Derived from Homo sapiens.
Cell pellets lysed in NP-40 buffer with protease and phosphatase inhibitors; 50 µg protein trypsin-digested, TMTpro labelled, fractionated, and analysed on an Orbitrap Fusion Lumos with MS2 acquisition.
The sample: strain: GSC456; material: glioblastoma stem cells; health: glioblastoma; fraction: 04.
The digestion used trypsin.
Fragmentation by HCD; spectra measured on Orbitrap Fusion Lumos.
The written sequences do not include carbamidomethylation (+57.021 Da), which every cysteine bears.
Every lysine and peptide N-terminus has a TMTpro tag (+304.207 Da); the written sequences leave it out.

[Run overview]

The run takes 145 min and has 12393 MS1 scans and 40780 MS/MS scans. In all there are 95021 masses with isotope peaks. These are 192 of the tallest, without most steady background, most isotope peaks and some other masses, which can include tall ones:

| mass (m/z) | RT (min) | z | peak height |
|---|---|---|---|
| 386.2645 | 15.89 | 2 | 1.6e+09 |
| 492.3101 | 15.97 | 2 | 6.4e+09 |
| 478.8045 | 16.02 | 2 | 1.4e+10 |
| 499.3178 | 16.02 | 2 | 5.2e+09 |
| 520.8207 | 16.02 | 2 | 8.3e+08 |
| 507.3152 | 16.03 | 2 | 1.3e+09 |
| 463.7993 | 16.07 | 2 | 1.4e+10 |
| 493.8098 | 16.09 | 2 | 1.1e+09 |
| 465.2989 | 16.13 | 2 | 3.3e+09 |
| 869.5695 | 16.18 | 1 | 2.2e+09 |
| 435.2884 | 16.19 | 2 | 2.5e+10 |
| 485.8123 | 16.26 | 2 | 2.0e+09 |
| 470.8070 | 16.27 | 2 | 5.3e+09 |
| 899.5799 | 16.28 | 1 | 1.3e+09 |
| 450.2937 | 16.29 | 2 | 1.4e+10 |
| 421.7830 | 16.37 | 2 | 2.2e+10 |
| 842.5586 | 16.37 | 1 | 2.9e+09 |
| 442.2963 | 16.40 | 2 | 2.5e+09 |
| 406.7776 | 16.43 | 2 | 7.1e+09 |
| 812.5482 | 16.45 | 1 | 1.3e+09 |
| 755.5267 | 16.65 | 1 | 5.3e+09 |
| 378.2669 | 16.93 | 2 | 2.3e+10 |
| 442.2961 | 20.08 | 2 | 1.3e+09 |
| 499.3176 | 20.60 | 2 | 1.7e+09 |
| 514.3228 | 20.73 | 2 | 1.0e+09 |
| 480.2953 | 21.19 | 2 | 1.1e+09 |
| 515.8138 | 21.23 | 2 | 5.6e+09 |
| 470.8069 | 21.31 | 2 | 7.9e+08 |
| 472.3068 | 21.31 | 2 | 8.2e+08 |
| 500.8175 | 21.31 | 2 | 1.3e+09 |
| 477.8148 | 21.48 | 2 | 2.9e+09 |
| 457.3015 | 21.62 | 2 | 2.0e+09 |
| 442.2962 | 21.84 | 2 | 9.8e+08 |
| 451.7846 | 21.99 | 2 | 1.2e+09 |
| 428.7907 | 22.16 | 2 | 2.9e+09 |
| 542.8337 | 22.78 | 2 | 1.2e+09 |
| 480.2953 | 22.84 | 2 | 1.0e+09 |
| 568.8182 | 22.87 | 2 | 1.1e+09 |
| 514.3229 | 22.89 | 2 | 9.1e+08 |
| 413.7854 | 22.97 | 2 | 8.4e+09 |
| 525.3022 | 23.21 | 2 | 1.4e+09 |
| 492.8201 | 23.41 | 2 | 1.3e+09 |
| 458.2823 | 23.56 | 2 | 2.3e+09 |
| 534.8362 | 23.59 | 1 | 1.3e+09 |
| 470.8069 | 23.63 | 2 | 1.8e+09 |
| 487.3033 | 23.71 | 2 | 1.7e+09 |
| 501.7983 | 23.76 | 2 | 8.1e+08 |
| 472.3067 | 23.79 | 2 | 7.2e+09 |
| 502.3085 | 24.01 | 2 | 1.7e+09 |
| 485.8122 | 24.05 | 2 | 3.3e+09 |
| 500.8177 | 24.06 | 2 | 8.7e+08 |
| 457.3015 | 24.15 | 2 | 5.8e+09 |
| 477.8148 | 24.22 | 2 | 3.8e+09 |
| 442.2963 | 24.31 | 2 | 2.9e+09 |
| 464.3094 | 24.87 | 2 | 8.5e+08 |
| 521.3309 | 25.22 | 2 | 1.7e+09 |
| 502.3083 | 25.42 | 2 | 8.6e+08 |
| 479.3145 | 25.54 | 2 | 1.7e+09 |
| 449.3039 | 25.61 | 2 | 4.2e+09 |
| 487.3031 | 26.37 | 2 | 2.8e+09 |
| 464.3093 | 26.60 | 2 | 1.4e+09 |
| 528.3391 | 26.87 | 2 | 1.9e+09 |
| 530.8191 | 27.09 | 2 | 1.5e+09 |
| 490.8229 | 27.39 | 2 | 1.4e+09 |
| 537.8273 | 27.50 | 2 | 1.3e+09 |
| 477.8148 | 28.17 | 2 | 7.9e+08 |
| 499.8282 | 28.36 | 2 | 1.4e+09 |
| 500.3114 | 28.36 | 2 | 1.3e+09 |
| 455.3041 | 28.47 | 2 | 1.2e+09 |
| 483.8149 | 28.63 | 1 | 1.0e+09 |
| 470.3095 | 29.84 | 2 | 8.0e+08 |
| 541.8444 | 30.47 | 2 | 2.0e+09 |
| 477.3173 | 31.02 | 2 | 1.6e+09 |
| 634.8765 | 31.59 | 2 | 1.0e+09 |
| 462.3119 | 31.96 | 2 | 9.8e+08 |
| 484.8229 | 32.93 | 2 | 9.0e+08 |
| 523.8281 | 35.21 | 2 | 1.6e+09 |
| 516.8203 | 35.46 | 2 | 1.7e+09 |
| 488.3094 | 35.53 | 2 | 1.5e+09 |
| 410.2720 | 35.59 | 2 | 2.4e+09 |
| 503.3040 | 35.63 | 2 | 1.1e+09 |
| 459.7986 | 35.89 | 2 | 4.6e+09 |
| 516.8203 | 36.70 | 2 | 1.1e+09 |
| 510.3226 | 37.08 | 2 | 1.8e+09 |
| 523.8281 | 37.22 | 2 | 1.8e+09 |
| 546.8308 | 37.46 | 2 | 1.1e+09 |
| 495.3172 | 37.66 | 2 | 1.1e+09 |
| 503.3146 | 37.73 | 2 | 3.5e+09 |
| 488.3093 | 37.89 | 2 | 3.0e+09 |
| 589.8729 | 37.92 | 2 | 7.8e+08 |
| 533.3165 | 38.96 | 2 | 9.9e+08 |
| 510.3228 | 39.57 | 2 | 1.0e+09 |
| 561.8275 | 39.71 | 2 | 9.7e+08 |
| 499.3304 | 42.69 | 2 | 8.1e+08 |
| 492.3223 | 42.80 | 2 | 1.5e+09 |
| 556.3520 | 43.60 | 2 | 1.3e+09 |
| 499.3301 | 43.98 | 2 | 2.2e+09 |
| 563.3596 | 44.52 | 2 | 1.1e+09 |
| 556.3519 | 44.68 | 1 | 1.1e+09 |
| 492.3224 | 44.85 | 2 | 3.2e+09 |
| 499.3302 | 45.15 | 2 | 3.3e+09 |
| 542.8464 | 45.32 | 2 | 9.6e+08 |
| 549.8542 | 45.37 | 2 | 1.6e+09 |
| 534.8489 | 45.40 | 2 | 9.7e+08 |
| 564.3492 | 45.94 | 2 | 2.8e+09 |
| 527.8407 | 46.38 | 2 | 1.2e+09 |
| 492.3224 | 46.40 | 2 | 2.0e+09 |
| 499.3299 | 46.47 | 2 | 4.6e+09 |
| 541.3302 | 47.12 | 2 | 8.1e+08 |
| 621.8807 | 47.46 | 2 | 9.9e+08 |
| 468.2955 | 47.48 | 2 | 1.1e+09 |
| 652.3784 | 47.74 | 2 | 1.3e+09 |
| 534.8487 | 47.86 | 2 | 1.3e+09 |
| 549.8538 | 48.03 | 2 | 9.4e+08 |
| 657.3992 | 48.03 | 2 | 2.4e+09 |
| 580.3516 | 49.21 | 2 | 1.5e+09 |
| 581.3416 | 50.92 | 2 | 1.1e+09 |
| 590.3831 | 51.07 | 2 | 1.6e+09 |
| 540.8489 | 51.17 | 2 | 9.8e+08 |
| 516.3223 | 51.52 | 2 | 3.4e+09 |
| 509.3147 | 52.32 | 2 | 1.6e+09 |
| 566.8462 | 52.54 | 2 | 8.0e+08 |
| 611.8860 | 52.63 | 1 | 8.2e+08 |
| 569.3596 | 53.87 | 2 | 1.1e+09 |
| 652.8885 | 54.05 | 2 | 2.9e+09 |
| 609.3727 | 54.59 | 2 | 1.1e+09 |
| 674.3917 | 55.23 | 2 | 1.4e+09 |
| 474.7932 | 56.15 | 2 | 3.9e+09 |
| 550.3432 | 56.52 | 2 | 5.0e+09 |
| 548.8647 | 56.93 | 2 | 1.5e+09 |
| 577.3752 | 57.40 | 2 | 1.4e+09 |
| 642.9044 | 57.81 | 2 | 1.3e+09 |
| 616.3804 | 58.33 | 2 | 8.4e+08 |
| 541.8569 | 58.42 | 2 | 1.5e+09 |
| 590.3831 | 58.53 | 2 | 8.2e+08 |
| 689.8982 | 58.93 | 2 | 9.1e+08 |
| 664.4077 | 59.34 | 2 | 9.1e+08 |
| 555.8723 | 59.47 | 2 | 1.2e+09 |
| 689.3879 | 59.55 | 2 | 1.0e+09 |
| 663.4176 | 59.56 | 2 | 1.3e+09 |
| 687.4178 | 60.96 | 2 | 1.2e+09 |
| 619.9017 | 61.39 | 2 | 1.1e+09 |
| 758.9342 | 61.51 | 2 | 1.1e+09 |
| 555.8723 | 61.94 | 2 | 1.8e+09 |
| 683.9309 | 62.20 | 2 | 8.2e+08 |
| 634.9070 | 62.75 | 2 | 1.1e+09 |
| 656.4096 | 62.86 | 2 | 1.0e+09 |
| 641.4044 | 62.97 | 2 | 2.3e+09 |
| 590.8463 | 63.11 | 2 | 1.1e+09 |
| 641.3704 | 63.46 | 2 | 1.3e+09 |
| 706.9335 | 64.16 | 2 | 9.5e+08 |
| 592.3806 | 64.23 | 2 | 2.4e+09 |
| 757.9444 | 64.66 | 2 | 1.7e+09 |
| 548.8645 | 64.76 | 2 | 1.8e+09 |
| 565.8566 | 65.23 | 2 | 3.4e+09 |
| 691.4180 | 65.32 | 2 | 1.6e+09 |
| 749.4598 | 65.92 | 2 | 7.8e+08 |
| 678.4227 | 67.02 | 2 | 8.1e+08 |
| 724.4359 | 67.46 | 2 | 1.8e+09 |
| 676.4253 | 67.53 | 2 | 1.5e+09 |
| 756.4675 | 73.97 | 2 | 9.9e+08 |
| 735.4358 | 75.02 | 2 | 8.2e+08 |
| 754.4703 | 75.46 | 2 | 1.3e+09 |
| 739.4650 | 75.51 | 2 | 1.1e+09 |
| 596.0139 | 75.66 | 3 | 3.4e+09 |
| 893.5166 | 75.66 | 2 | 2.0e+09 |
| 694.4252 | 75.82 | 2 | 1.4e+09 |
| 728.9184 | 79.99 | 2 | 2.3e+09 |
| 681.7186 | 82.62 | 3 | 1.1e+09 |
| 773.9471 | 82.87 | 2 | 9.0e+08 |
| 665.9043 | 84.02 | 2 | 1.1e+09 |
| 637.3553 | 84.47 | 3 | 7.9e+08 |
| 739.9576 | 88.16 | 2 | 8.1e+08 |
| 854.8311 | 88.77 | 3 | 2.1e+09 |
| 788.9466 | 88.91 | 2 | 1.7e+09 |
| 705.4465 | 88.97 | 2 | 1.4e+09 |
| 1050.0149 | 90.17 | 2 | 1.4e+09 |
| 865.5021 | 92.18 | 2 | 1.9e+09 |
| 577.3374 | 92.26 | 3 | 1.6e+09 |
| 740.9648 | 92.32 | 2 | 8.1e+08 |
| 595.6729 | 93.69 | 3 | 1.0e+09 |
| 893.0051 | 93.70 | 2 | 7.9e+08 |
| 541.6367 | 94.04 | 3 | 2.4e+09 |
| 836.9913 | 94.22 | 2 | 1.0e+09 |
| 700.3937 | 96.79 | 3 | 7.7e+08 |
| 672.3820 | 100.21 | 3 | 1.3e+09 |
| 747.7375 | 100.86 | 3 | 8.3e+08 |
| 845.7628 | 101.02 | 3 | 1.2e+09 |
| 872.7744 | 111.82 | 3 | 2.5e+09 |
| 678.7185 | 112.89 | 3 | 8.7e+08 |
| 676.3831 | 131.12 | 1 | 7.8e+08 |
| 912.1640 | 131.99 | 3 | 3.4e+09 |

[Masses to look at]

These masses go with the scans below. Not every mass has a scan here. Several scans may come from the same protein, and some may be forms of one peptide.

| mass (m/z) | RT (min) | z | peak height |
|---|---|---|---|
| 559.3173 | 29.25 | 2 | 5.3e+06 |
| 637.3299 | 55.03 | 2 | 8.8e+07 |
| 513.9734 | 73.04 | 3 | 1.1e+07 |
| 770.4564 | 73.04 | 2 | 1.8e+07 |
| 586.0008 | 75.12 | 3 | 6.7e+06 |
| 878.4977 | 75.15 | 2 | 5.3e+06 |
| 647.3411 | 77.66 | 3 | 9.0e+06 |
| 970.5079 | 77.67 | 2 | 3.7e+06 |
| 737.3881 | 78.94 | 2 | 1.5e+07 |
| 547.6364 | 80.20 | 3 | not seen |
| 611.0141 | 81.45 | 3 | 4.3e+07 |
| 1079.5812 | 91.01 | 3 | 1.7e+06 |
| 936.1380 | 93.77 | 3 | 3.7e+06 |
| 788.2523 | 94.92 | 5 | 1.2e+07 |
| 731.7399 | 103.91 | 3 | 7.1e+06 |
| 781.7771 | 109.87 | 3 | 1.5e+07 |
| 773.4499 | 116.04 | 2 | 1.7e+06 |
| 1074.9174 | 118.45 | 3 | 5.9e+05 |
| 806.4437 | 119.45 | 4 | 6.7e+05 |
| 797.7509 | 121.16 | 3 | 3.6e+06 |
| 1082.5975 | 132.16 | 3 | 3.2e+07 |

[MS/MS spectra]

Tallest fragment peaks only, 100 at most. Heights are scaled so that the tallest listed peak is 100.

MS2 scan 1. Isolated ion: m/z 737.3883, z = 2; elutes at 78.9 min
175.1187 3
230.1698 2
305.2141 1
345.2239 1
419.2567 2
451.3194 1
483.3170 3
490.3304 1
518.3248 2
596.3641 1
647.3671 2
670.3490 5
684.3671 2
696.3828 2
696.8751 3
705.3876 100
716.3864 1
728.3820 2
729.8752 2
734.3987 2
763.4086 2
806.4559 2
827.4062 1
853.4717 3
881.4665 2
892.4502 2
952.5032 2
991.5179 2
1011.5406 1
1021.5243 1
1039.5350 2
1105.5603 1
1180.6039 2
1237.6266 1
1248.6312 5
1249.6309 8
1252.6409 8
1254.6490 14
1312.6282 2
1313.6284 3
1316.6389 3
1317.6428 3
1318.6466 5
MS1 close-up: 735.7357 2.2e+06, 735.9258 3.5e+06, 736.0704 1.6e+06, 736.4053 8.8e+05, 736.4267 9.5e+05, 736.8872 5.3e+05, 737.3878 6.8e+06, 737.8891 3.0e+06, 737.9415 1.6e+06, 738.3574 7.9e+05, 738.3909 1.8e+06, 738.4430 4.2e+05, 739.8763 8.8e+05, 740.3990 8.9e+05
Peptide candidates:
- NVESFASM(+15.99)LR (confidence 90%)
Protein: Small ribosomal subunit protein bS1m (MRPS28, Q9Y2Q9)
Fragment ions: precursor-CH4SO^2+ = 705.3876, y1 = 175.1187, a5 = 853.4717, b1 = 419.2567, b3 = 647.3671, y7-CH4SO = 763.4086, b6 = 952.5032, b4 = 734.3987, y9-CH4SO = 991.5179, b7 = 1039.5350, b2 = 518.3248, y8-CH4SO = 892.4502, precursor-H2O^2+ = 728.3820, b5 = 881.4665, cleaved tag = 305.2141, y7 = 827.4062, a7 = 1011.5406, a2 = 490.3304, b7-H2O = 1021.5243, b4-H2O = 716.3864

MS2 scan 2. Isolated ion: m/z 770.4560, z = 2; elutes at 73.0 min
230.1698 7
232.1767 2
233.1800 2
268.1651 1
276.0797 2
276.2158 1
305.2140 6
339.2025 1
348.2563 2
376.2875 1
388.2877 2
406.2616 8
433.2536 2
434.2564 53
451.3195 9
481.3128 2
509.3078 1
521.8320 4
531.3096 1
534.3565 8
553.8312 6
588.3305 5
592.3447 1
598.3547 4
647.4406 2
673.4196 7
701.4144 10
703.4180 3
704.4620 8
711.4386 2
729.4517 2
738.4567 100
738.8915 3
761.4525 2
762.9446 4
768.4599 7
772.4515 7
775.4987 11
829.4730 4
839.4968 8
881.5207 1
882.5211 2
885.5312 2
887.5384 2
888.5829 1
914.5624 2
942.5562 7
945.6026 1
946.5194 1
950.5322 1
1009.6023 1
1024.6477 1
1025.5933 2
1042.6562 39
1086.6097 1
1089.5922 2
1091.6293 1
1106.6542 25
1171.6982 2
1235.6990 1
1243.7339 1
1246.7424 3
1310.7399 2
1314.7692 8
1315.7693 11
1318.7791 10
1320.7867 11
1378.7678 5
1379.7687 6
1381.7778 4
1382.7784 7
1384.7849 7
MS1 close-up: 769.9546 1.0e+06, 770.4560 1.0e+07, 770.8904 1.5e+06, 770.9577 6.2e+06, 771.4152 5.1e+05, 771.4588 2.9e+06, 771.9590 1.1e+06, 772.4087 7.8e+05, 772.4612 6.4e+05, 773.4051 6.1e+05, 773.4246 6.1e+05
Peptide candidates:
- EPGIAGLM(+15.99)K (confidence 99%)
Protein: Thymocyte nuclear protein 1 (THYN1, Q9P016)
Fragment ions: precursor-CH4SO^2+ = 738.4567, b1 = 434.2564, y8-CH4SO = 1042.6562, y8 = 1106.6542, y5-CH4SO = 775.4987, b4 = 701.4144, y1 = 451.3195, a1 = 406.2616, y4-CH4SO = 704.4620, y2-CH4SO = 534.3565, y5 = 839.4968, b5 = 772.4515, a4 = 673.4196, y4 = 768.4599, b7 = 942.5562, y8^2+ = 553.8312, cleaved tag = 305.2140, b3 = 588.3305, y2 = 598.3547, b6 = 829.4730, y8-CH4SO^2+ = 521.8320, y3-CH4SO = 647.4406, a7 = 914.5624, precursor-H2O^2+ = 761.4525, b8-CH4SO = 1025.5933, b8 = 1089.5922, y3 = 711.4386, int. PGI = 268.1651, y7-CH4SO = 945.6026, int. PGIAGL = 509.3078, y6-CH4SO = 888.5829, b2 = 531.3096, y7 = 1009.6023, int. PGIA = 339.2025

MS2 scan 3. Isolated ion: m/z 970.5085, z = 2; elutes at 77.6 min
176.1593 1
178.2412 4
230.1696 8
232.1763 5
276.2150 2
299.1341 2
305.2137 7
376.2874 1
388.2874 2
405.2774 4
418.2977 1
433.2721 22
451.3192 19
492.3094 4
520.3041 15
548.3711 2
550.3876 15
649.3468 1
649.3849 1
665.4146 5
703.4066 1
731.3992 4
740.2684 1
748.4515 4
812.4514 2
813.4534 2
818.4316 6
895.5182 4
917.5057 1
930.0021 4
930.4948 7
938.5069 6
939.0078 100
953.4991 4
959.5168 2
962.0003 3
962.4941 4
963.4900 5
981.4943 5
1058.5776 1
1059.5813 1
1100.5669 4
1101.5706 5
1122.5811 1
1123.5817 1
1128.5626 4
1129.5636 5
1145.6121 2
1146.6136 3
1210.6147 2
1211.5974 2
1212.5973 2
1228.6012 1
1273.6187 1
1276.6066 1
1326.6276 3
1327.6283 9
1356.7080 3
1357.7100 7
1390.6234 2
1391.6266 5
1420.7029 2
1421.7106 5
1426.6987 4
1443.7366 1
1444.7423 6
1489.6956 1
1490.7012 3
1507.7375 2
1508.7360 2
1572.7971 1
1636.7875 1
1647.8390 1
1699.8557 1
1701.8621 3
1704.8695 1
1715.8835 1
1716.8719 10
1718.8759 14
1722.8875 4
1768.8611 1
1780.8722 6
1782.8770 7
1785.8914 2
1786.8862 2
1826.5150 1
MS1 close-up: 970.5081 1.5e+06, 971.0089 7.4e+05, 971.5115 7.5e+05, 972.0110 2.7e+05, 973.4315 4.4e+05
Peptide candidates:
- QSPNSYFM(+15.99)DVK (confidence 99%)
Protein: Small ribosomal subunit protein eS27 (RPS27, P42677) (or a close relative)
Fragment ions: b1 = 433.2721, y1 = 451.3192, y2 = 550.3876, b2 = 520.3041, cleaved tag = 305.2137, precursor-CH4SO^2+ = 938.5069, b5 = 818.4316, b6 = 981.4943, a7 isotope = 1101.5706, b6-H2O = 963.4900, b7 isotope = 1129.5636, y3 = 665.4146, b7 = 1128.5626, a7 = 1100.5669, y4-CH4SO = 748.4515, a1 = 405.2774, precursor-NH3^2+ isotope = 962.4941, a6 = 953.4991, y5-CH4SO = 895.5182, b4 = 731.3992, a2 = 492.3094, y9-CH4SO = 1356.7080, b9-CH4SO = 1326.6276, precursor-NH3^2+ = 962.0003, y10-NH3 = 1490.7012, b8-CH4SO isotope = 1212.5973, b9 = 1390.6234, y9 = 1420.7029, y7-CH4SO = 1145.6121, b8-CH4SO = 1211.5974, y5 = 959.5168, y10 isotope = 1508.7360, y4 = 812.4514, int. SPN = 299.1341, y10 = 1507.7375, b10 = 1489.6956, y6-CH4SO isotope = 1059.5813, y10-CH4SO = 1443.7366, a4 = 703.4066, y6 isotope = 1123.5817, y6-CH4SO = 1058.5776, y6 = 1122.5811

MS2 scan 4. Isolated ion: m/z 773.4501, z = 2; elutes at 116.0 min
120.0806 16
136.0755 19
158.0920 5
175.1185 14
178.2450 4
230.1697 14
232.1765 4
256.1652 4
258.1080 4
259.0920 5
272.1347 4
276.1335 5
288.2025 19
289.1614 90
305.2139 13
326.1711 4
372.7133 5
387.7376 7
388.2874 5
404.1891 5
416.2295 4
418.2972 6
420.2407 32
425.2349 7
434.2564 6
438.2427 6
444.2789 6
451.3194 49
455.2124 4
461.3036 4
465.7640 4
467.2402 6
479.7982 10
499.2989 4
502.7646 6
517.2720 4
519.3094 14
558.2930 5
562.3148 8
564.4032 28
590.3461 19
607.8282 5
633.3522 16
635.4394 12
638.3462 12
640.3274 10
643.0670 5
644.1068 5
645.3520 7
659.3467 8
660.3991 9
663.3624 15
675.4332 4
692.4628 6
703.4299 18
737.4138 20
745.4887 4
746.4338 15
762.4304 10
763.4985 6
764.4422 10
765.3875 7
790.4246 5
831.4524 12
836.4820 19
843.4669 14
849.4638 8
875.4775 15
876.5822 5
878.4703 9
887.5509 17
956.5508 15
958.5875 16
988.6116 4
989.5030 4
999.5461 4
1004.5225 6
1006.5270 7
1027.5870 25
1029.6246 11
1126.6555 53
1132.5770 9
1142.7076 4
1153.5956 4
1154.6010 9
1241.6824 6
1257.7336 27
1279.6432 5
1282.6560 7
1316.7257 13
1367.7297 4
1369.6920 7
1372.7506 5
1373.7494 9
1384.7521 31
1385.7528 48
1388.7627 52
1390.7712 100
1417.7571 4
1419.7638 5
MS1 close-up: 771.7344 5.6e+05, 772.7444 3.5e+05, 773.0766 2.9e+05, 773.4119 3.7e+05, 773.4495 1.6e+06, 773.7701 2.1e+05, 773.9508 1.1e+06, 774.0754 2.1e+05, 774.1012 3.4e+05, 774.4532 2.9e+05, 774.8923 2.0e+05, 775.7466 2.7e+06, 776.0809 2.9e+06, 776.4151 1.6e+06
Peptide candidates:
- DVALALAALDGGR (confidence 99%)
Protein: Lysophospholipid acyltransferase LPCAT4 (LPCAT4, Q643R3)
Fragment ions: y3 = 289.1614, y12 = 1126.6555, b1 = 420.2407, b10 = 1257.7336, y11 = 1027.5870, b3 = 590.3461, b4 = 703.4299, b6 = 887.5509, b7 = 958.5875, y10 = 956.5508, y9 = 843.4669, y1 = 175.1185, b2 = 519.3094, cleaved tag = 305.2139, b8 = 1029.6246, precursor-H2O^2+ = 764.4422, y7 = 659.3467, y4 = 404.1891, y1-NH3 = 158.0920, a4 = 675.4332, y3-NH3 = 272.1347, int. ALA = 256.1652, y5 = 517.2720, b9 = 1142.7076

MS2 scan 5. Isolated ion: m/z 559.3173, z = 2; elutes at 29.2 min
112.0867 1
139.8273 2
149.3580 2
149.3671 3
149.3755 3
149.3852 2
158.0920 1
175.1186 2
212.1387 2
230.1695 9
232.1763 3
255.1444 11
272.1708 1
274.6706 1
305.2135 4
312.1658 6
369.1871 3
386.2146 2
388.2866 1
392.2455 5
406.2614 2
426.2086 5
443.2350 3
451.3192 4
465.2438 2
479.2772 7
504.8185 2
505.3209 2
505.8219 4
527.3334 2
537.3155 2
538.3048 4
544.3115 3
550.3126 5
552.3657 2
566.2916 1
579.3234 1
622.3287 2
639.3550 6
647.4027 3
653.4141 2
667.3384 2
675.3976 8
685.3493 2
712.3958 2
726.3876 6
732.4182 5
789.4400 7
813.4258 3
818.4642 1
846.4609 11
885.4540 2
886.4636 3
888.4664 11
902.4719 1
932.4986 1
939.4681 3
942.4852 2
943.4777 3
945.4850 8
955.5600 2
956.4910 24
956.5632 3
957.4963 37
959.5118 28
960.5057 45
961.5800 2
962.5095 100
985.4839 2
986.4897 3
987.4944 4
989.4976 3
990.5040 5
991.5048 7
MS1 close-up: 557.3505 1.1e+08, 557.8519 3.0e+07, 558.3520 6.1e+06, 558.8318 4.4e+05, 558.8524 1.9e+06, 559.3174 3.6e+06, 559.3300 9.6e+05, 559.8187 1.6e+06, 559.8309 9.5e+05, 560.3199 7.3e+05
Peptide candidates:
- SSPVGGGPR (confidence 99%)
Protein: Cdc42 effector protein 1 (CDC42EP1, Q00587)
Fragment ions: b7 = 846.4609, y2-NH3 = 255.1444, b4 = 675.3976, b2 = 479.2772, b6 = 789.4400, y3-NH3 = 312.1658, y7 = 639.3550, y8 = 726.3876, b1 = 392.2455, y5-NH3 = 426.2086, precursor-H2O^2+ = 550.3126, b5 = 732.4182, cleaved tag = 305.2135, a4 = 647.4027, y4-NH3 = 369.1871, y5 = 443.2350, y1 = 175.1186, int. PVGGGP = 465.2438, y7-NH3 = 622.3287, y4 = 386.2146, y2 = 272.1708, a7 = 818.4642, y1-NH3 = 158.0920, imm. R-NH3 = 112.0867

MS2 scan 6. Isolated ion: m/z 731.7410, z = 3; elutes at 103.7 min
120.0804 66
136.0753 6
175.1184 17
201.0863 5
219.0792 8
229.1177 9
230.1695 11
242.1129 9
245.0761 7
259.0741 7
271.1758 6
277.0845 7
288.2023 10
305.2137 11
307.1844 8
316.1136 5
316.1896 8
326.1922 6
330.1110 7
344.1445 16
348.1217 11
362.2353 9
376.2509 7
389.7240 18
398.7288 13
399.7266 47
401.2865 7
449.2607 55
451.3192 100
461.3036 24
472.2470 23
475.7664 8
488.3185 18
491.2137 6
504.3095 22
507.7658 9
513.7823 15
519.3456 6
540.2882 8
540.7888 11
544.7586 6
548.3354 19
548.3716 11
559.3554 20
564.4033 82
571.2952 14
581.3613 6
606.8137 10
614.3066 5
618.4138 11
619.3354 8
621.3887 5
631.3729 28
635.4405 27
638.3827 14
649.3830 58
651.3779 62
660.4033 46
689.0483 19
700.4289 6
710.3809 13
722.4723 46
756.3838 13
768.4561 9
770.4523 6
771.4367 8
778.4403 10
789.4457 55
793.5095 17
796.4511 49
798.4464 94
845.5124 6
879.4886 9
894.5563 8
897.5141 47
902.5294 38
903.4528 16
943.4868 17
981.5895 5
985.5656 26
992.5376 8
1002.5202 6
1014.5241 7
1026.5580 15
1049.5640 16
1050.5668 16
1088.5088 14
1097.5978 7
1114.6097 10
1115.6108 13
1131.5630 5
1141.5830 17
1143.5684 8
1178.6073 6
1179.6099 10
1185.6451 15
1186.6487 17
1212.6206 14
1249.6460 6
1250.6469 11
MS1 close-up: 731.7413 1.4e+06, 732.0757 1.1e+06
Peptide candidates:
- AQFFVEDASTASALK (confidence 99%)
Protein: Nuclear RNA export factor 1 (NXF1, Q9UBU9)
Fragment ions: y1 = 451.3192, b4 = 798.4464, y2 = 564.4033, imm. F = 120.0804, b3 = 651.3779, b5 = 897.5141, y4 = 722.4723, y3 = 635.4405, b2 = 504.3095, y5 = 793.5095, b7 = 1141.5830, int. VED = 344.1445, b6 = 1026.5580, b8 = 1212.6206, cleaved tag = 305.2137, y3-NH3 = 618.4138, y6 = 894.5563, b1 = 376.2509, a4 = 770.4523, int. FVED = 491.2137, y7 = 981.5895, int. EDA = 316.1136
Probable co-eluting peptide: GVSTFM(+15.99)AEM(+15.99)LETASILR (3+), giving y1 = 175.1184, y2 = 288.2023, y3 = 401.2865, b2 = 461.3036, y4 = 488.3185, b3 = 548.3354, y5 = 559.3554, b4 = 649.3830, y6 = 660.4033, y7 = 789.4457, b5 = 796.4511, y8 = 902.5294, b6 = 943.4868, b7 = 1014.5241, y9 = 1049.5640, b8 = 1143.5684, y10 = 1178.6073, y11 = 1249.6460

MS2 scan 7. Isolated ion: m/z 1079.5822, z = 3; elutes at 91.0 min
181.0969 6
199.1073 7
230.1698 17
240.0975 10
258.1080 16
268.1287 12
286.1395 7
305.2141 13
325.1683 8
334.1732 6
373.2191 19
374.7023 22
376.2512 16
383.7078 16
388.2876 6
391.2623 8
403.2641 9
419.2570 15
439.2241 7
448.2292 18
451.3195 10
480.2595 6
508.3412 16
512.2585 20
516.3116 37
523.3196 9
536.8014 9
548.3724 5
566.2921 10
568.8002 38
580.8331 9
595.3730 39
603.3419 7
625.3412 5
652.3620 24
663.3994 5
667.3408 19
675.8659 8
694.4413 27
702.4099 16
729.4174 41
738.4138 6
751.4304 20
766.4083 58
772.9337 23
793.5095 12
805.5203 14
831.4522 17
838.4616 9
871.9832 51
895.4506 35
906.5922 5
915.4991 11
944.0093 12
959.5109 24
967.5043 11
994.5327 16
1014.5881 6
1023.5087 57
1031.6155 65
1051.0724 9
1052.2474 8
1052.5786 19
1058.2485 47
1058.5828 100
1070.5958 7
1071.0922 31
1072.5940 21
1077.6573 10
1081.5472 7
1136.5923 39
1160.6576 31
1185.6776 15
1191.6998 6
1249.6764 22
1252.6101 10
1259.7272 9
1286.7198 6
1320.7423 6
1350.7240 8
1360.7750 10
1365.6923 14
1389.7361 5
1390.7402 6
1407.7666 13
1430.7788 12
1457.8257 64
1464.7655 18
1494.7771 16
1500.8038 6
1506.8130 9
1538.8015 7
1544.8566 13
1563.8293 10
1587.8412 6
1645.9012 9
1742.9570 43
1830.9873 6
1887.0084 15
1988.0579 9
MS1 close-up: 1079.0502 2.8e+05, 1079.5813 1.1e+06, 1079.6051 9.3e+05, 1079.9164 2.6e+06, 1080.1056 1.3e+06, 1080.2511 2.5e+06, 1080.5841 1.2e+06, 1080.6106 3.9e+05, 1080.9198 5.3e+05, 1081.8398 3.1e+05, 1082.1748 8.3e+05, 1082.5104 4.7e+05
Peptide candidates:
- NM(+15.99)TVEQLLTGSPTSPTVEPEKPTR (confidence 99%)
Protein: (E3-independent) E2 ubiquitin-conjugating enzyme (UBE2O, Q9C0C9)
Fragment ions: precursor-CH4SO^3+ isotope = 1058.5828, y6 = 1031.6155, y10 = 1457.8257, b4 = 766.4083, b6 = 1023.5087, y13^2+ = 871.9832, precursor-CH4SO^3+ = 1058.2485, y13 = 1742.9570, y10^2+ = 729.4174, b7 = 1136.5923, y6^2+ = 516.3116, b5 = 895.4506, y7 = 1160.6576, b6-CH4SO = 959.5109, y11^2+ = 772.9337, b8 = 1249.6764, b7-CH4SO = 1072.5940, b3 = 667.3408, y3 = 373.2191, b5-CH4SO = 831.4522, int. EQ = 258.1080, b4-CH4SO = 702.4099, y16^2+ = 994.5327, b11 = 1494.7771, y15 = 1887.0084, b8-CH4SO = 1185.6776, b1 = 419.2570, y4 = 805.5203, y11 = 1544.8566, cleaved tag = 305.2141, y15^2+ = 944.0093, int. SPT-H2O = 268.1287, b11-CH4SO = 1430.7788, y14^2+ = 915.4991, y9 = 1360.7750, b2 = 566.2921, int. EQ-H2O = 240.0975, y4^2+ = 403.2641, y7^2+ = 580.8331, y8 = 1259.7272, y17^2+ = 1051.0724, y12 = 1645.9012, y16 = 1988.0579, a1 = 391.2623, b9 = 1350.7240, b3-CH4SO = 603.3419, int. PT = 199.1073, int. SPT = 286.1395, int. PT-H2O = 181.0969, a4 = 738.4138, y6-NH3 = 1014.5881, b10-H2O isotope = 1390.7402, b9-CH4SO = 1286.7198, b10-H2O = 1389.7361

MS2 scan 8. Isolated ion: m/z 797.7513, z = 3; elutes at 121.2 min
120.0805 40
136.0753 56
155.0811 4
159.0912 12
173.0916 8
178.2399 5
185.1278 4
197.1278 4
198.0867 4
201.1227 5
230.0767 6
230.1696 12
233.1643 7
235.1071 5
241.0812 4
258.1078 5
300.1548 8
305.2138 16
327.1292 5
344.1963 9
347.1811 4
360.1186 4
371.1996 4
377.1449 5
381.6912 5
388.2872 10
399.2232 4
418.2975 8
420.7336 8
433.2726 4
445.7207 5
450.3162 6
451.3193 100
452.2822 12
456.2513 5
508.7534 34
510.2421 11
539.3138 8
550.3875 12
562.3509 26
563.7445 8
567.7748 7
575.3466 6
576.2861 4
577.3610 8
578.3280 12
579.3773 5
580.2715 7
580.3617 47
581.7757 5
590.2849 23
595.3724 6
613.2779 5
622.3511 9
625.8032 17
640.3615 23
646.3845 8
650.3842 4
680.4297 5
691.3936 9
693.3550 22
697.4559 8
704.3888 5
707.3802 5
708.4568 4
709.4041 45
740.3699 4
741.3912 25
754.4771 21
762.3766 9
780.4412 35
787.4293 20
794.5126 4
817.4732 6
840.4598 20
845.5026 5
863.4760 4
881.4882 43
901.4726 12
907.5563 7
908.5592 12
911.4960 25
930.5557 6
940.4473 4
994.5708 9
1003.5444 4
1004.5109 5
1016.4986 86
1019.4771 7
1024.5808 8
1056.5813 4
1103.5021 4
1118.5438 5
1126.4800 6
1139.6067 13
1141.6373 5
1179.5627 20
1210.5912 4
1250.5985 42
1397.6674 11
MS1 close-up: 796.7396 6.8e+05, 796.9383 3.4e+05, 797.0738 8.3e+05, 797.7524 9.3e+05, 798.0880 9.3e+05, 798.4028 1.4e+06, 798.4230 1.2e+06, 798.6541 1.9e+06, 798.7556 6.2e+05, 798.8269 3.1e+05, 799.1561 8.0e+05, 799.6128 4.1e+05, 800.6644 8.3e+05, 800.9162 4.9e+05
Peptide candidates:
- FSTFNDYAFLTAEEK (confidence 99%)
Protein: RING finger and SPRY domain-containing protein 1 (RSPRY1, Q96DX4)
Fragment ions: y1 = 451.3193, b6 = 1016.4986, imm. Y = 136.0753, y2 = 580.3617, y3 = 709.4041, y5 = 881.4882, b8 = 1250.5985, imm. F = 120.0805, y4 = 780.4412, y2-H2O = 562.3509, b3 = 640.3615, b7 = 1179.5627, b4 = 787.4293, cleaved tag = 305.2138, b1 = 452.2822, b5 = 901.4726, b9 = 1397.6674, y3-H2O = 691.3936, y6 = 994.5708, b3-H2O = 622.3511, int. TA = 173.0916, b2 = 539.3138, int. ND = 230.0767, y7 = 1141.6373, int. YA = 235.1071, int. FND = 377.1449, y5-H2O = 863.4760, int. TA-H2O = 155.0811

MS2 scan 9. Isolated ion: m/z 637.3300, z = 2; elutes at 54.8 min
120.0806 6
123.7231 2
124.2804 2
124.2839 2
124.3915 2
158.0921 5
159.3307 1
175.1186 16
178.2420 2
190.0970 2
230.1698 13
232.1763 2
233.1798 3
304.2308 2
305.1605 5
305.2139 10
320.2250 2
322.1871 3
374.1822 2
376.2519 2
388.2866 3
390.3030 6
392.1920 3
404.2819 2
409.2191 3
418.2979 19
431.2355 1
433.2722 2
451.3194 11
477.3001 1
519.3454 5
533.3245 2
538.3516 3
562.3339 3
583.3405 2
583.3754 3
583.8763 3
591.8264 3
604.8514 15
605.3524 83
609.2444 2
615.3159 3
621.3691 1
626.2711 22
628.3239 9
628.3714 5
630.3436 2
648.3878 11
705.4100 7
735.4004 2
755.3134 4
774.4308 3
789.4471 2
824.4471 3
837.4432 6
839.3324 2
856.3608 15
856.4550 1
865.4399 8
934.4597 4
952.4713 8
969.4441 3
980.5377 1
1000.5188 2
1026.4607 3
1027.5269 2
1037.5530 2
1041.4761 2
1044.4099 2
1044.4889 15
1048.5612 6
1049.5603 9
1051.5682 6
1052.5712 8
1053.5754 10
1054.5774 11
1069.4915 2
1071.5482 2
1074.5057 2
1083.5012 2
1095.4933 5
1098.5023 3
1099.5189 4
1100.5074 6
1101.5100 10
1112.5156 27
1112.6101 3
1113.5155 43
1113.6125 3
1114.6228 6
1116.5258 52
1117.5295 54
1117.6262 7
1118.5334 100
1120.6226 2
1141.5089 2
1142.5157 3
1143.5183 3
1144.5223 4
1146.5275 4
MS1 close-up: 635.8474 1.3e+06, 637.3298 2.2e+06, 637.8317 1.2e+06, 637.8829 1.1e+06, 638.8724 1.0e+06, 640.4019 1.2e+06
Peptide candidates:
- LTEGCSFR (confidence 99%)
Protein: Small ribosomal subunit protein eS27 (RPS27, P42677) (or a close relative)
Fragment ions: y5 = 626.2711, b1 = 418.2979, y1 = 175.1186, y7 = 856.3608, b3 = 648.3878, cleaved tag = 305.2139, precursor-H2O^2+ = 628.3239, b6 = 952.4713, b5 = 865.4399, b4 = 705.4100, a5 = 837.4432, imm. F = 120.0806, a1 = 390.3030, y2-NH3 = 305.1605, y1-NH3 = 158.0921, b2 = 519.3454, y6 = 755.3134, b6-H2O = 934.4597, y2 = 322.1871, y3-NH3 = 392.1920, y3 = 409.2191, y7-NH3 = 839.3324, y5-NH3 = 609.2444

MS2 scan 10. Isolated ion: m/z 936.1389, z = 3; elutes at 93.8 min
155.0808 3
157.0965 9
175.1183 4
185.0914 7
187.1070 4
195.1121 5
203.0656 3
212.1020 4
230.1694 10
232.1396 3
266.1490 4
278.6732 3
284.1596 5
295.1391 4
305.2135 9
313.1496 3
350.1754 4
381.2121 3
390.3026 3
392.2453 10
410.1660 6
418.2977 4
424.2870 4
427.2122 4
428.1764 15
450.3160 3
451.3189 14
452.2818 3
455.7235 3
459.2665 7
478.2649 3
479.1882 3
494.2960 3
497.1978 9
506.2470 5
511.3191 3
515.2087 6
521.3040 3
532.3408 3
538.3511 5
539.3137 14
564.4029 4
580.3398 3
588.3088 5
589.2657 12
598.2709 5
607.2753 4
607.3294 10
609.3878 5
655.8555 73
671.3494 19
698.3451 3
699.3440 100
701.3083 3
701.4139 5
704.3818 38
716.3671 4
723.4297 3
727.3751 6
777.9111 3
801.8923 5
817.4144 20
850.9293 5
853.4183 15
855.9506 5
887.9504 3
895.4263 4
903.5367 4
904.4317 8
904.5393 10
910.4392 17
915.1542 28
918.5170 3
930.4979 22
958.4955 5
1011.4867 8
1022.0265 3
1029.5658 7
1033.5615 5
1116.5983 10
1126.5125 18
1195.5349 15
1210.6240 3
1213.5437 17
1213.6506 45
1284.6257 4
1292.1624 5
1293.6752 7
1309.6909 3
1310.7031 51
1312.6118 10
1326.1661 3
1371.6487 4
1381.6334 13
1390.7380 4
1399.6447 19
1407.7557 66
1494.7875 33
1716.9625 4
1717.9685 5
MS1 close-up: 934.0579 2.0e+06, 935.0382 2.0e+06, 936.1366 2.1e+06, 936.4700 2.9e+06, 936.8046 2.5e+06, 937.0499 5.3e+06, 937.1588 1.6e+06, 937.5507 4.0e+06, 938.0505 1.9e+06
Peptide candidates:
- SFCPGGTDSVSPPPSVITQENLGR (confidence 99%)
Protein: (E3-independent) E2 ubiquitin-conjugating enzyme (UBE2O, Q9C0C9)
Fragment ions: b3 = 699.3440, y12^2+ = 655.8555, y13 = 1407.7557, y12 = 1310.7031, y11 = 1213.6506, y13^2+ = 704.3818, y14 = 1494.7875, y8 = 930.4979, y7 = 817.4144, b11 = 1399.6447, a3 = 671.3494, b8 = 1126.5125, b9 = 1213.5437, b6 = 910.4392, int. PGGTD = 428.1764, b9-H2O = 1195.5349, b5 = 853.4183, b2 = 539.3137, b11-H2O = 1381.6334, b1 = 392.2453, b10 = 1312.6118, y11^2+ = 607.3294, y10 = 1116.5983, cleaved tag = 305.2135, int. SP-CO = 157.0965, b7 = 1011.4867, y9 = 1029.5658, y12-NH3 = 1293.6752, int. SP = 185.0914, y4 = 459.2665, int. PGGTDS = 515.2087, y5 = 588.3088, int. VSP = 284.1596, int. PP = 195.1121, y1 = 175.1183, a10 = 1284.6257, a11 = 1371.6487, y6 = 716.3671, y13-NH3 = 1390.7380, int. SV = 187.1070, int. VSP-H2O = 266.1490, int. PGG = 212.1020, y6-NH3^2+ = 350.1754, int. PGGT = 313.1496, y2 = 232.1396, b2-H2O = 521.3040, int. PPSVI = 494.2960, int. PG = 155.0808, int. VSPP = 381.2121, int. PPPSV = 478.2649, int. DS = 203.0656, a2 = 511.3191

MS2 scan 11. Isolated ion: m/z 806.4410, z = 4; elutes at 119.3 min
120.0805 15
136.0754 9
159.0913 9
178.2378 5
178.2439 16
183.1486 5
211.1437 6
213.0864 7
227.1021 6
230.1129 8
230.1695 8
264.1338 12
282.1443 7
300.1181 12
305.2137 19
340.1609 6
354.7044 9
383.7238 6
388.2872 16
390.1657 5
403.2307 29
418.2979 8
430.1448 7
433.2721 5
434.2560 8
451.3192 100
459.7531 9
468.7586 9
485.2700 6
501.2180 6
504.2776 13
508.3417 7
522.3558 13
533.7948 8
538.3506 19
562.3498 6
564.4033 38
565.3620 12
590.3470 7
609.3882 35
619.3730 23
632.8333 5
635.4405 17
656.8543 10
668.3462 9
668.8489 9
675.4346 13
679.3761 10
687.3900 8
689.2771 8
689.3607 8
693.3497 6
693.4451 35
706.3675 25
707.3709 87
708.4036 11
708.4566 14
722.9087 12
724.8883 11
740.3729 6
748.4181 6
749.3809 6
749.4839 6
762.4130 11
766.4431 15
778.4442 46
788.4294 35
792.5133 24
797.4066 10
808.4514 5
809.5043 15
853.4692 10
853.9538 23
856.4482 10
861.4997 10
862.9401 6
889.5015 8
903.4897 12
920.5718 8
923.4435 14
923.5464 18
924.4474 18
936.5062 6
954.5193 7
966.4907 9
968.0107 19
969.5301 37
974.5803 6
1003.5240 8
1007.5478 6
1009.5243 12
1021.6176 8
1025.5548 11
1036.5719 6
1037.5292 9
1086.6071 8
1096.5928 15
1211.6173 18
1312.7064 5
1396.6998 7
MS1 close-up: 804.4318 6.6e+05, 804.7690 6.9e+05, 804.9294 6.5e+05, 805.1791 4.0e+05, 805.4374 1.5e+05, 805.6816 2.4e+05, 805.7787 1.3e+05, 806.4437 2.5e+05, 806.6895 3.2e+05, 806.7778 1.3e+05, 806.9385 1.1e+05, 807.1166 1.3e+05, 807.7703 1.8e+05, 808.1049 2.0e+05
Peptide candidates:
- LDGHELPPPIAFDVEAPTTLPPCK (confidence 99%)
Protein: Nuclear RNA export factor 1 (NXF1, Q9UBU9)
Fragment ions: y1 = 451.3192, b6 = 969.5301, y4-NH3 = 788.4294, y4^2+ = 403.2307, b13^2+ = 853.9538, cleaved tag = 305.2137, b15^2+ = 968.0107, imm. F = 120.0805, b11^2+ = 722.9087, b14^2+ = 903.4897, y3 = 708.4036, b5 = 856.4482, y3^2+ = 354.7044, b7^2+ = 533.7948, b10^2+ = 687.3900, b1 = 418.2979, b16^2+ = 1003.5240, b3 = 590.3470, a3 = 562.3498, b6^2+ = 485.2700

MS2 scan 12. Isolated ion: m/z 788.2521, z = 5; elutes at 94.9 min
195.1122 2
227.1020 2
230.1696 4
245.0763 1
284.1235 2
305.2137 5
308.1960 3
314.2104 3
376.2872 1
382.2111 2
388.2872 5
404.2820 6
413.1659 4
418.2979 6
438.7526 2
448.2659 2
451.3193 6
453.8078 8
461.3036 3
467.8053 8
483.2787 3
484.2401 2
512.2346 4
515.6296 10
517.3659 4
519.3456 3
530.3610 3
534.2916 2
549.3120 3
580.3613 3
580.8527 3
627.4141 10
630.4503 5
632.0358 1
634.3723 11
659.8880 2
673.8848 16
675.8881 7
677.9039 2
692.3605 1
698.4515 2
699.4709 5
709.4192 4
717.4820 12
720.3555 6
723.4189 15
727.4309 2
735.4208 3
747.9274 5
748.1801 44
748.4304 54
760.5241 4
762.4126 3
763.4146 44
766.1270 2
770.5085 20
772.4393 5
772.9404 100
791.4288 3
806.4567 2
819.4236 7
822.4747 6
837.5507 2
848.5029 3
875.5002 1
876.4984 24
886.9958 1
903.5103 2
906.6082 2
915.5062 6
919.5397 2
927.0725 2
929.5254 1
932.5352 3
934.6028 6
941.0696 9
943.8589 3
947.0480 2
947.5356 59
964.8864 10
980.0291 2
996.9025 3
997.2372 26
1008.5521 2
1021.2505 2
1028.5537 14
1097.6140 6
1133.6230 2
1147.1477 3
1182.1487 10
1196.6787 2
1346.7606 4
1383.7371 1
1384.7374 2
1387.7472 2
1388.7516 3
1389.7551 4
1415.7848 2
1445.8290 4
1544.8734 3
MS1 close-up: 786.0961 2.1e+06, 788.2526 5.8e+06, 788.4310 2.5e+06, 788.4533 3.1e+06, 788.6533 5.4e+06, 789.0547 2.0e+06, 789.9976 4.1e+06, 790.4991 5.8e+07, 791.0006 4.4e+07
Peptide candidates: no reliable match

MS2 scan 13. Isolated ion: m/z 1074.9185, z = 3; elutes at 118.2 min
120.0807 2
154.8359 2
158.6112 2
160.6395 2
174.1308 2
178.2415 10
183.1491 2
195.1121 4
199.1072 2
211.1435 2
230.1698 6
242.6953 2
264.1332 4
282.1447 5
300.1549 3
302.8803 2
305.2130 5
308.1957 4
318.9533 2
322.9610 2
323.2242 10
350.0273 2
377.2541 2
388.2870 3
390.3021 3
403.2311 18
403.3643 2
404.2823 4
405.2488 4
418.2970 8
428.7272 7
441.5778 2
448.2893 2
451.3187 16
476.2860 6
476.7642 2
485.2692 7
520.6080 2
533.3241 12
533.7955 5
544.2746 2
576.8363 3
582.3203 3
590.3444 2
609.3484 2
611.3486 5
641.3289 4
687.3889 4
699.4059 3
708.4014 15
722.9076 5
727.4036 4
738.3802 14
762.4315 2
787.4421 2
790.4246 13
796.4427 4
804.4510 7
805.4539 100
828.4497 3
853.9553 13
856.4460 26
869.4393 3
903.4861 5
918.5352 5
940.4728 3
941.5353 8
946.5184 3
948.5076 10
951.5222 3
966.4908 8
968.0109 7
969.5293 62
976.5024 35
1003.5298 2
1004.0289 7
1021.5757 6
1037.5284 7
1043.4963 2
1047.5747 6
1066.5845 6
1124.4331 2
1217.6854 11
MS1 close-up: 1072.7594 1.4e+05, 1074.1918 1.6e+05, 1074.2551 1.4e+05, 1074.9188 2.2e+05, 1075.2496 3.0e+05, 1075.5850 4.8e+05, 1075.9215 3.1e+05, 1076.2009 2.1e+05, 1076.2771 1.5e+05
Same neutral mass as scan 11, at another charge. The peaks in common include scan 11's b11^2+, b13^2+, b14^2+, b15^2+, b16^2+, y1, y3 and y4^2+.
Peptide candidates:
- LDGHELPPPIAFDVEAPTTLPPCK (confidence 99%)
Protein: Nuclear RNA export factor 1 (NXF1, Q9UBU9)
Fragment ions: y4 = 805.4539, b6 = 969.5293, b5 = 856.4460, y4^2+ = 403.2311, y1 = 451.3187, y3 = 708.4014, b13^2+ = 853.9553, b2 = 533.3241, y8 = 1217.6854, a6 = 941.5353, b1 = 418.2970, b5^2+ = 428.7272, b15^2+ = 968.0109, b6^2+ = 485.2692, b7 = 1066.5845, int. PPPIA = 476.2860, b11^2+ = 722.9076, y5 = 918.5352, cleaved tag = 305.2130, b7^2+ = 533.7955, y2 = 611.3486, int. VEA-H2O = 282.1447, b14^2+ = 903.4861, int. LPPP = 405.2488, b10^2+ = 687.3889, int. PPIAFD = 641.3289, int. PP = 195.1121, int. LPP = 308.1957, b4 = 727.4036, b12^2+ = 796.4427, int. VEA = 300.1549, b6-H2O = 951.5222, a1 = 390.3021, a4 = 699.4059, a5 = 828.4497, b8^2+ = 582.3203, b3 = 590.3444, y8^2+ = 609.3484, b16^2+ = 1003.5298, int. PT = 199.1072, int. PIAFD = 544.2746, imm. F = 120.0807, b12-H2O^2+ = 787.4421, int. LP = 211.1435, int. LP-CO = 183.1491

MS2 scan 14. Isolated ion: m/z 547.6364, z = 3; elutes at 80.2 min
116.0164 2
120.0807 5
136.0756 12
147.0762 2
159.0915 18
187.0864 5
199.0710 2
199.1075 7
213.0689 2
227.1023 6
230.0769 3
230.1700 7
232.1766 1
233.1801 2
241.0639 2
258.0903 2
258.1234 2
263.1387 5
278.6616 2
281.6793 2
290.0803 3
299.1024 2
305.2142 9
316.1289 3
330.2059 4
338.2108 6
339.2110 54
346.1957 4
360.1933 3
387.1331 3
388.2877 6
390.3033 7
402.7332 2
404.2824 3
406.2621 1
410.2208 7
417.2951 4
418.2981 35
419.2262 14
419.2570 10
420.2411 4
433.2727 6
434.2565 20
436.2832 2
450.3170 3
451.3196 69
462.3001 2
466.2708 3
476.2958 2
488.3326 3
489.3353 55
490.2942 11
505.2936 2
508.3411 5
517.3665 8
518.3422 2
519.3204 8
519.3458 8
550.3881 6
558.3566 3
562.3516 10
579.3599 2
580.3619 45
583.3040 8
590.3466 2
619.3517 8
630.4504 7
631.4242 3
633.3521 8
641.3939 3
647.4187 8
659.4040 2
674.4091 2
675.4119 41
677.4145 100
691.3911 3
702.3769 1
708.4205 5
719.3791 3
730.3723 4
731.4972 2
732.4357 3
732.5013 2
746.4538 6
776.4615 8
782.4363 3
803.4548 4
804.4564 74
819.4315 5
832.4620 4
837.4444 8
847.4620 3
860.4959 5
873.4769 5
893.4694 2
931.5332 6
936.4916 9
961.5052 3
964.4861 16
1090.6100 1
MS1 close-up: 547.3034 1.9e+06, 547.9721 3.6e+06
Peptide candidates:
- IAWECPEK (confidence 99%)
Protein: (E3-independent) E2 ubiquitin-conjugating enzyme (UBE2O, Q9C0C9)
Fragment ions: y3 = 677.4145, b4 = 804.4564, y1 = 451.3196, b2 = 489.3353, y3^2+ = 339.2110, y2 = 580.3619, b3 = 675.4119, b1 = 418.2981, imm. W = 159.0915, b5 = 964.4861, y4^2+ = 419.2262, y2-H2O = 562.3516, cleaved tag = 305.2142, a5 = 936.4916, a3 = 647.4187, a4 = 776.4615, y4 = 837.4444, a1 = 390.3033, int. PE-CO = 199.1075, y4-H2O^2+ = 410.2208, int. PE = 227.1023, y4-H2O = 819.4315, y3-H2O^2+ = 330.2059, int. WE = 316.1289, int. EC = 290.0803, int. ECP = 387.1331, int. AW = 258.1234, y3-H2O = 659.4040, y2-H2O^2+ = 281.6793, int. CP = 258.0903

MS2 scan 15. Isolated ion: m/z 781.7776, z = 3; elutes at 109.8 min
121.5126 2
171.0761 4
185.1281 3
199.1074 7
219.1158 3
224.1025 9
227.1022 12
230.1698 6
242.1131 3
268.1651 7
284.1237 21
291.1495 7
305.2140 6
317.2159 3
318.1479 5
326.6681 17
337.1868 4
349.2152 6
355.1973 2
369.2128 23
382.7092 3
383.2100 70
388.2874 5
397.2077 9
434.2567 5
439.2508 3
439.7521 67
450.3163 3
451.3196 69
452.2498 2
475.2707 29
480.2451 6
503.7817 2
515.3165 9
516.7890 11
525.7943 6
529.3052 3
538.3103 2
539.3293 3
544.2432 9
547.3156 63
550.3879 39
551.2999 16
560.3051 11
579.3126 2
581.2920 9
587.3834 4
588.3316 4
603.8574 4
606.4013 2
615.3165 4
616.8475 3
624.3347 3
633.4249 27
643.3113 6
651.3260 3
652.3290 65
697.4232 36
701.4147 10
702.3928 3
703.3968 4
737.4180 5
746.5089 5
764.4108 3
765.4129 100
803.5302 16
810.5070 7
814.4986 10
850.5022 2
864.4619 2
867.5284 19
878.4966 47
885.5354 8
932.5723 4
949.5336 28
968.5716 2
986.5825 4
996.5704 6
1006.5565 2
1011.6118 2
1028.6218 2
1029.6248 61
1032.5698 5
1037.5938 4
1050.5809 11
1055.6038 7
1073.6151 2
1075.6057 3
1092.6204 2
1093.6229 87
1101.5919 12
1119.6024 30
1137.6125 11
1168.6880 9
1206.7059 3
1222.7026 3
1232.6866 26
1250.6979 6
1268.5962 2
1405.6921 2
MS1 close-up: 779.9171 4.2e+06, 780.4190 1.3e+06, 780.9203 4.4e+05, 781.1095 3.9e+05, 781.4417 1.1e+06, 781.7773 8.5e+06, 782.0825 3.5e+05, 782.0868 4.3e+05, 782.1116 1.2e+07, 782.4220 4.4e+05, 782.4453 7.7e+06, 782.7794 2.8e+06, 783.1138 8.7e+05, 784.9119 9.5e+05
Peptide candidates:
- EM(+15.99)ALLATSLPEGIM(+15.99)VK (confidence 99%)
Protein: (E3-independent) E2 ubiquitin-conjugating enzyme (UBE2O, Q9C0C9)
Fragment ions: b4 = 765.4129, y7 = 1093.6229, y1 = 451.3196, b3 = 652.3290, y7^2+ = 547.3156, y7-CH4SO = 1029.6248, b5 = 878.4966, y2 = 550.3879, y3 = 697.4232, b8-H2O = 1119.6024, b6 = 949.5336, y3-CH4SO = 633.4249, b9-H2O = 1232.6866, int. PEG = 284.1237, y5 = 867.5284, y5-CH4SO = 803.5302, int. PE = 227.1022, b7 = 1050.5809, b8 = 1137.6125, b4-CH4SO = 701.4147, b5-CH4SO = 814.4986, b2 = 581.2920, int. LPEG = 397.2077, int. PEGIM(+15.99) = 544.2432, y7-CH4SO^2+ = 515.3165, b6-CH4SO = 885.5354, int. PE-CO = 199.1074, y4 = 810.5070, y3^2+ = 349.2152, y6 = 996.5704, cleaved tag = 305.2140, b9 = 1250.6979, int. PEGIM(+15.99)V = 643.3113, b1 = 434.2567, y4-CH4SO = 746.5089, b7-H2O = 1032.5698, int. GIM(+15.99) = 318.1479, a4 = 737.4180, b3-CH4SO = 588.3316, b7-CH4SO = 986.5825, y6-CH4SO = 932.5723, y8^2+ = 603.8574, y7-H2O = 1075.6057, y3-CH4SO^2+ = 317.2159, int. AL = 185.1281, a3 = 624.3347, y8 = 1206.7059, a9 = 1222.7026, b8-CH4SO = 1073.6151, y5-NH3 = 850.5022, y7-H2O^2+ = 538.3103

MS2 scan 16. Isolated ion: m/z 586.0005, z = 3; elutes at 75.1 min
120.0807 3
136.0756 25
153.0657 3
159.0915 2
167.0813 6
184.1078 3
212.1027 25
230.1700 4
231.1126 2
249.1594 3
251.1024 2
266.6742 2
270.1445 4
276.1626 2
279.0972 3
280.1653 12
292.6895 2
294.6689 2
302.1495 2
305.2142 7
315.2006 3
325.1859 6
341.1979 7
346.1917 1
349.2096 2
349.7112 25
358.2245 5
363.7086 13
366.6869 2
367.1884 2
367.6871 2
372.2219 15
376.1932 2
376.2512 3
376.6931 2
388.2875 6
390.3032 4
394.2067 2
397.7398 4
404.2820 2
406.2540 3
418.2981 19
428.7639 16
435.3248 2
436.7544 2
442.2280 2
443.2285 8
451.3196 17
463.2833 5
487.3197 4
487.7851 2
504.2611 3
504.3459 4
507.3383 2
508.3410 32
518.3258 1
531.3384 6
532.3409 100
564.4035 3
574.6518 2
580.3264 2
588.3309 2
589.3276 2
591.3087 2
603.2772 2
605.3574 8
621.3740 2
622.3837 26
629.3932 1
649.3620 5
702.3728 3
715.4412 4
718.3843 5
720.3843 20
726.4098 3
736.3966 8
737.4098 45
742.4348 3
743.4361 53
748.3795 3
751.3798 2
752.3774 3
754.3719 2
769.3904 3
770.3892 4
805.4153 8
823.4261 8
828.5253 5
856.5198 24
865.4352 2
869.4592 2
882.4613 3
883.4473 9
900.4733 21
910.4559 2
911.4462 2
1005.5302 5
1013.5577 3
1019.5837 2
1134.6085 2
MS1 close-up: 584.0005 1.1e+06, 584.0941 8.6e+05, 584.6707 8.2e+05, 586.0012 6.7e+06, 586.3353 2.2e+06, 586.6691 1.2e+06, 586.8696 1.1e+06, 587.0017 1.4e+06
Peptide candidates:
- LNPNLYDNGK (confidence 99%)
Protein: (E3-independent) E2 ubiquitin-conjugating enzyme (UBE2O, Q9C0C9)
Fragment ions: b2 = 532.3409, b4 = 743.4361, y4 = 737.4098, y2 = 508.3410, y3 = 622.3837, int. NP = 212.1027, imm. Y = 136.0756, b5 = 856.5198, y5 = 900.4733, y4-NH3 = 720.3843, b1 = 418.2981, y1 = 451.3196, y5-NH3 = 883.4473, y3-NH3 = 605.3574, cleaved tag = 305.2142, int. PNL = 325.1859, a5 = 828.5253, a1 = 390.3032, a4 = 715.4412, a2 = 504.3459, y5-H2O = 882.4613, int. YD = 279.0972, b4-NH3 = 726.4098, int. NP-CO = 184.1078, y6 = 1013.5577, b6 = 1019.5837, b7 = 1134.6085, int. YD-CO = 251.1024, int. PNLYD = 603.2772, precursor-NH3^3+ = 580.3264, y5-NH3^2+ = 442.2280, b3 = 629.3932

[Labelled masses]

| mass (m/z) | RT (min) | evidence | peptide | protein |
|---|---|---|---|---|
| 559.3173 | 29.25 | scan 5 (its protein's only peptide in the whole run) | SSPVGGGPR | CDC42EP1 (rests on one peptide) |
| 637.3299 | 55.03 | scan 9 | LTEGCSFR | RPS27 (or a close relative) |
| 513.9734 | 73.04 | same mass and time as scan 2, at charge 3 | EPGIAGLM(+15.99)K | THYN1 |
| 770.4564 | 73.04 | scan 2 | EPGIAGLM(+15.99)K | THYN1 |
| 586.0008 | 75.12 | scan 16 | LNPNLYDNGK | UBE2O |
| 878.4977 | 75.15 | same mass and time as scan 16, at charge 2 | LNPNLYDNGK | UBE2O |
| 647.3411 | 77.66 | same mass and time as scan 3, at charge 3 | QSPNSYFM(+15.99)DVK | RPS27 (or a close relative) |
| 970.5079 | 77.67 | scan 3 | QSPNSYFM(+15.99)DVK | RPS27 (or a close relative) |
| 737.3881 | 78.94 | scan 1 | NVESFASM(+15.99)LR | MRPS28 |
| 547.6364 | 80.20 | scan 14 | IAWECPEK | UBE2O |
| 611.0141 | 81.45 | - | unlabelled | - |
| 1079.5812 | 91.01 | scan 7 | NM(+15.99)TVEQLLTGSPTSPTVEPEKPTR | UBE2O |
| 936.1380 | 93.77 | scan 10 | SFCPGGTDSVSPPPSVITQENLGR | UBE2O |
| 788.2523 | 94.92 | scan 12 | unlabelled | - |
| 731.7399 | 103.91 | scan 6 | AQFFVEDASTASALK | NXF1 |
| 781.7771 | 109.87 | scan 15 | EM(+15.99)ALLATSLPEGIM(+15.99)VK | UBE2O |
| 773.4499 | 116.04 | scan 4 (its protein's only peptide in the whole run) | DVALALAALDGGR | LPCAT4 (rests on one peptide) |
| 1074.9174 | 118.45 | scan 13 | LDGHELPPPIAFDVEAPTTLPPCK | NXF1 |
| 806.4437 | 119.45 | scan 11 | LDGHELPPPIAFDVEAPTTLPPCK | NXF1 |
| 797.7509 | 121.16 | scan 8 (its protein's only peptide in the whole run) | FSTFNDYAFLTAEEK | RSPRY1 (rests on one peptide) |
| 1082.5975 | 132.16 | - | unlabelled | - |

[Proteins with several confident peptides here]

- Scans 3 and 9: 2 peptides of Small ribosomal subunit protein eS27 (RPS27, P42677). These scans cover residues 26-36 and 73-80 of its 84 residues. Each could also come from a close relative.
- Scans 6, 11 and 13: 2 peptides of Nuclear RNA export factor 1 (NXF1, Q9UBU9). These scans cover residues 159-173 and 351-374 of its 619 residues.
- Scans 7, 10, 14, 15 and 16: 5 peptides of (E3-independent) E2 ubiquitin-conjugating enzyme (UBE2O, Q9C0C9). These scans cover residues 312-335, 366-373, 826-849, 961-976 and 1029-1038 of its 1292 residues.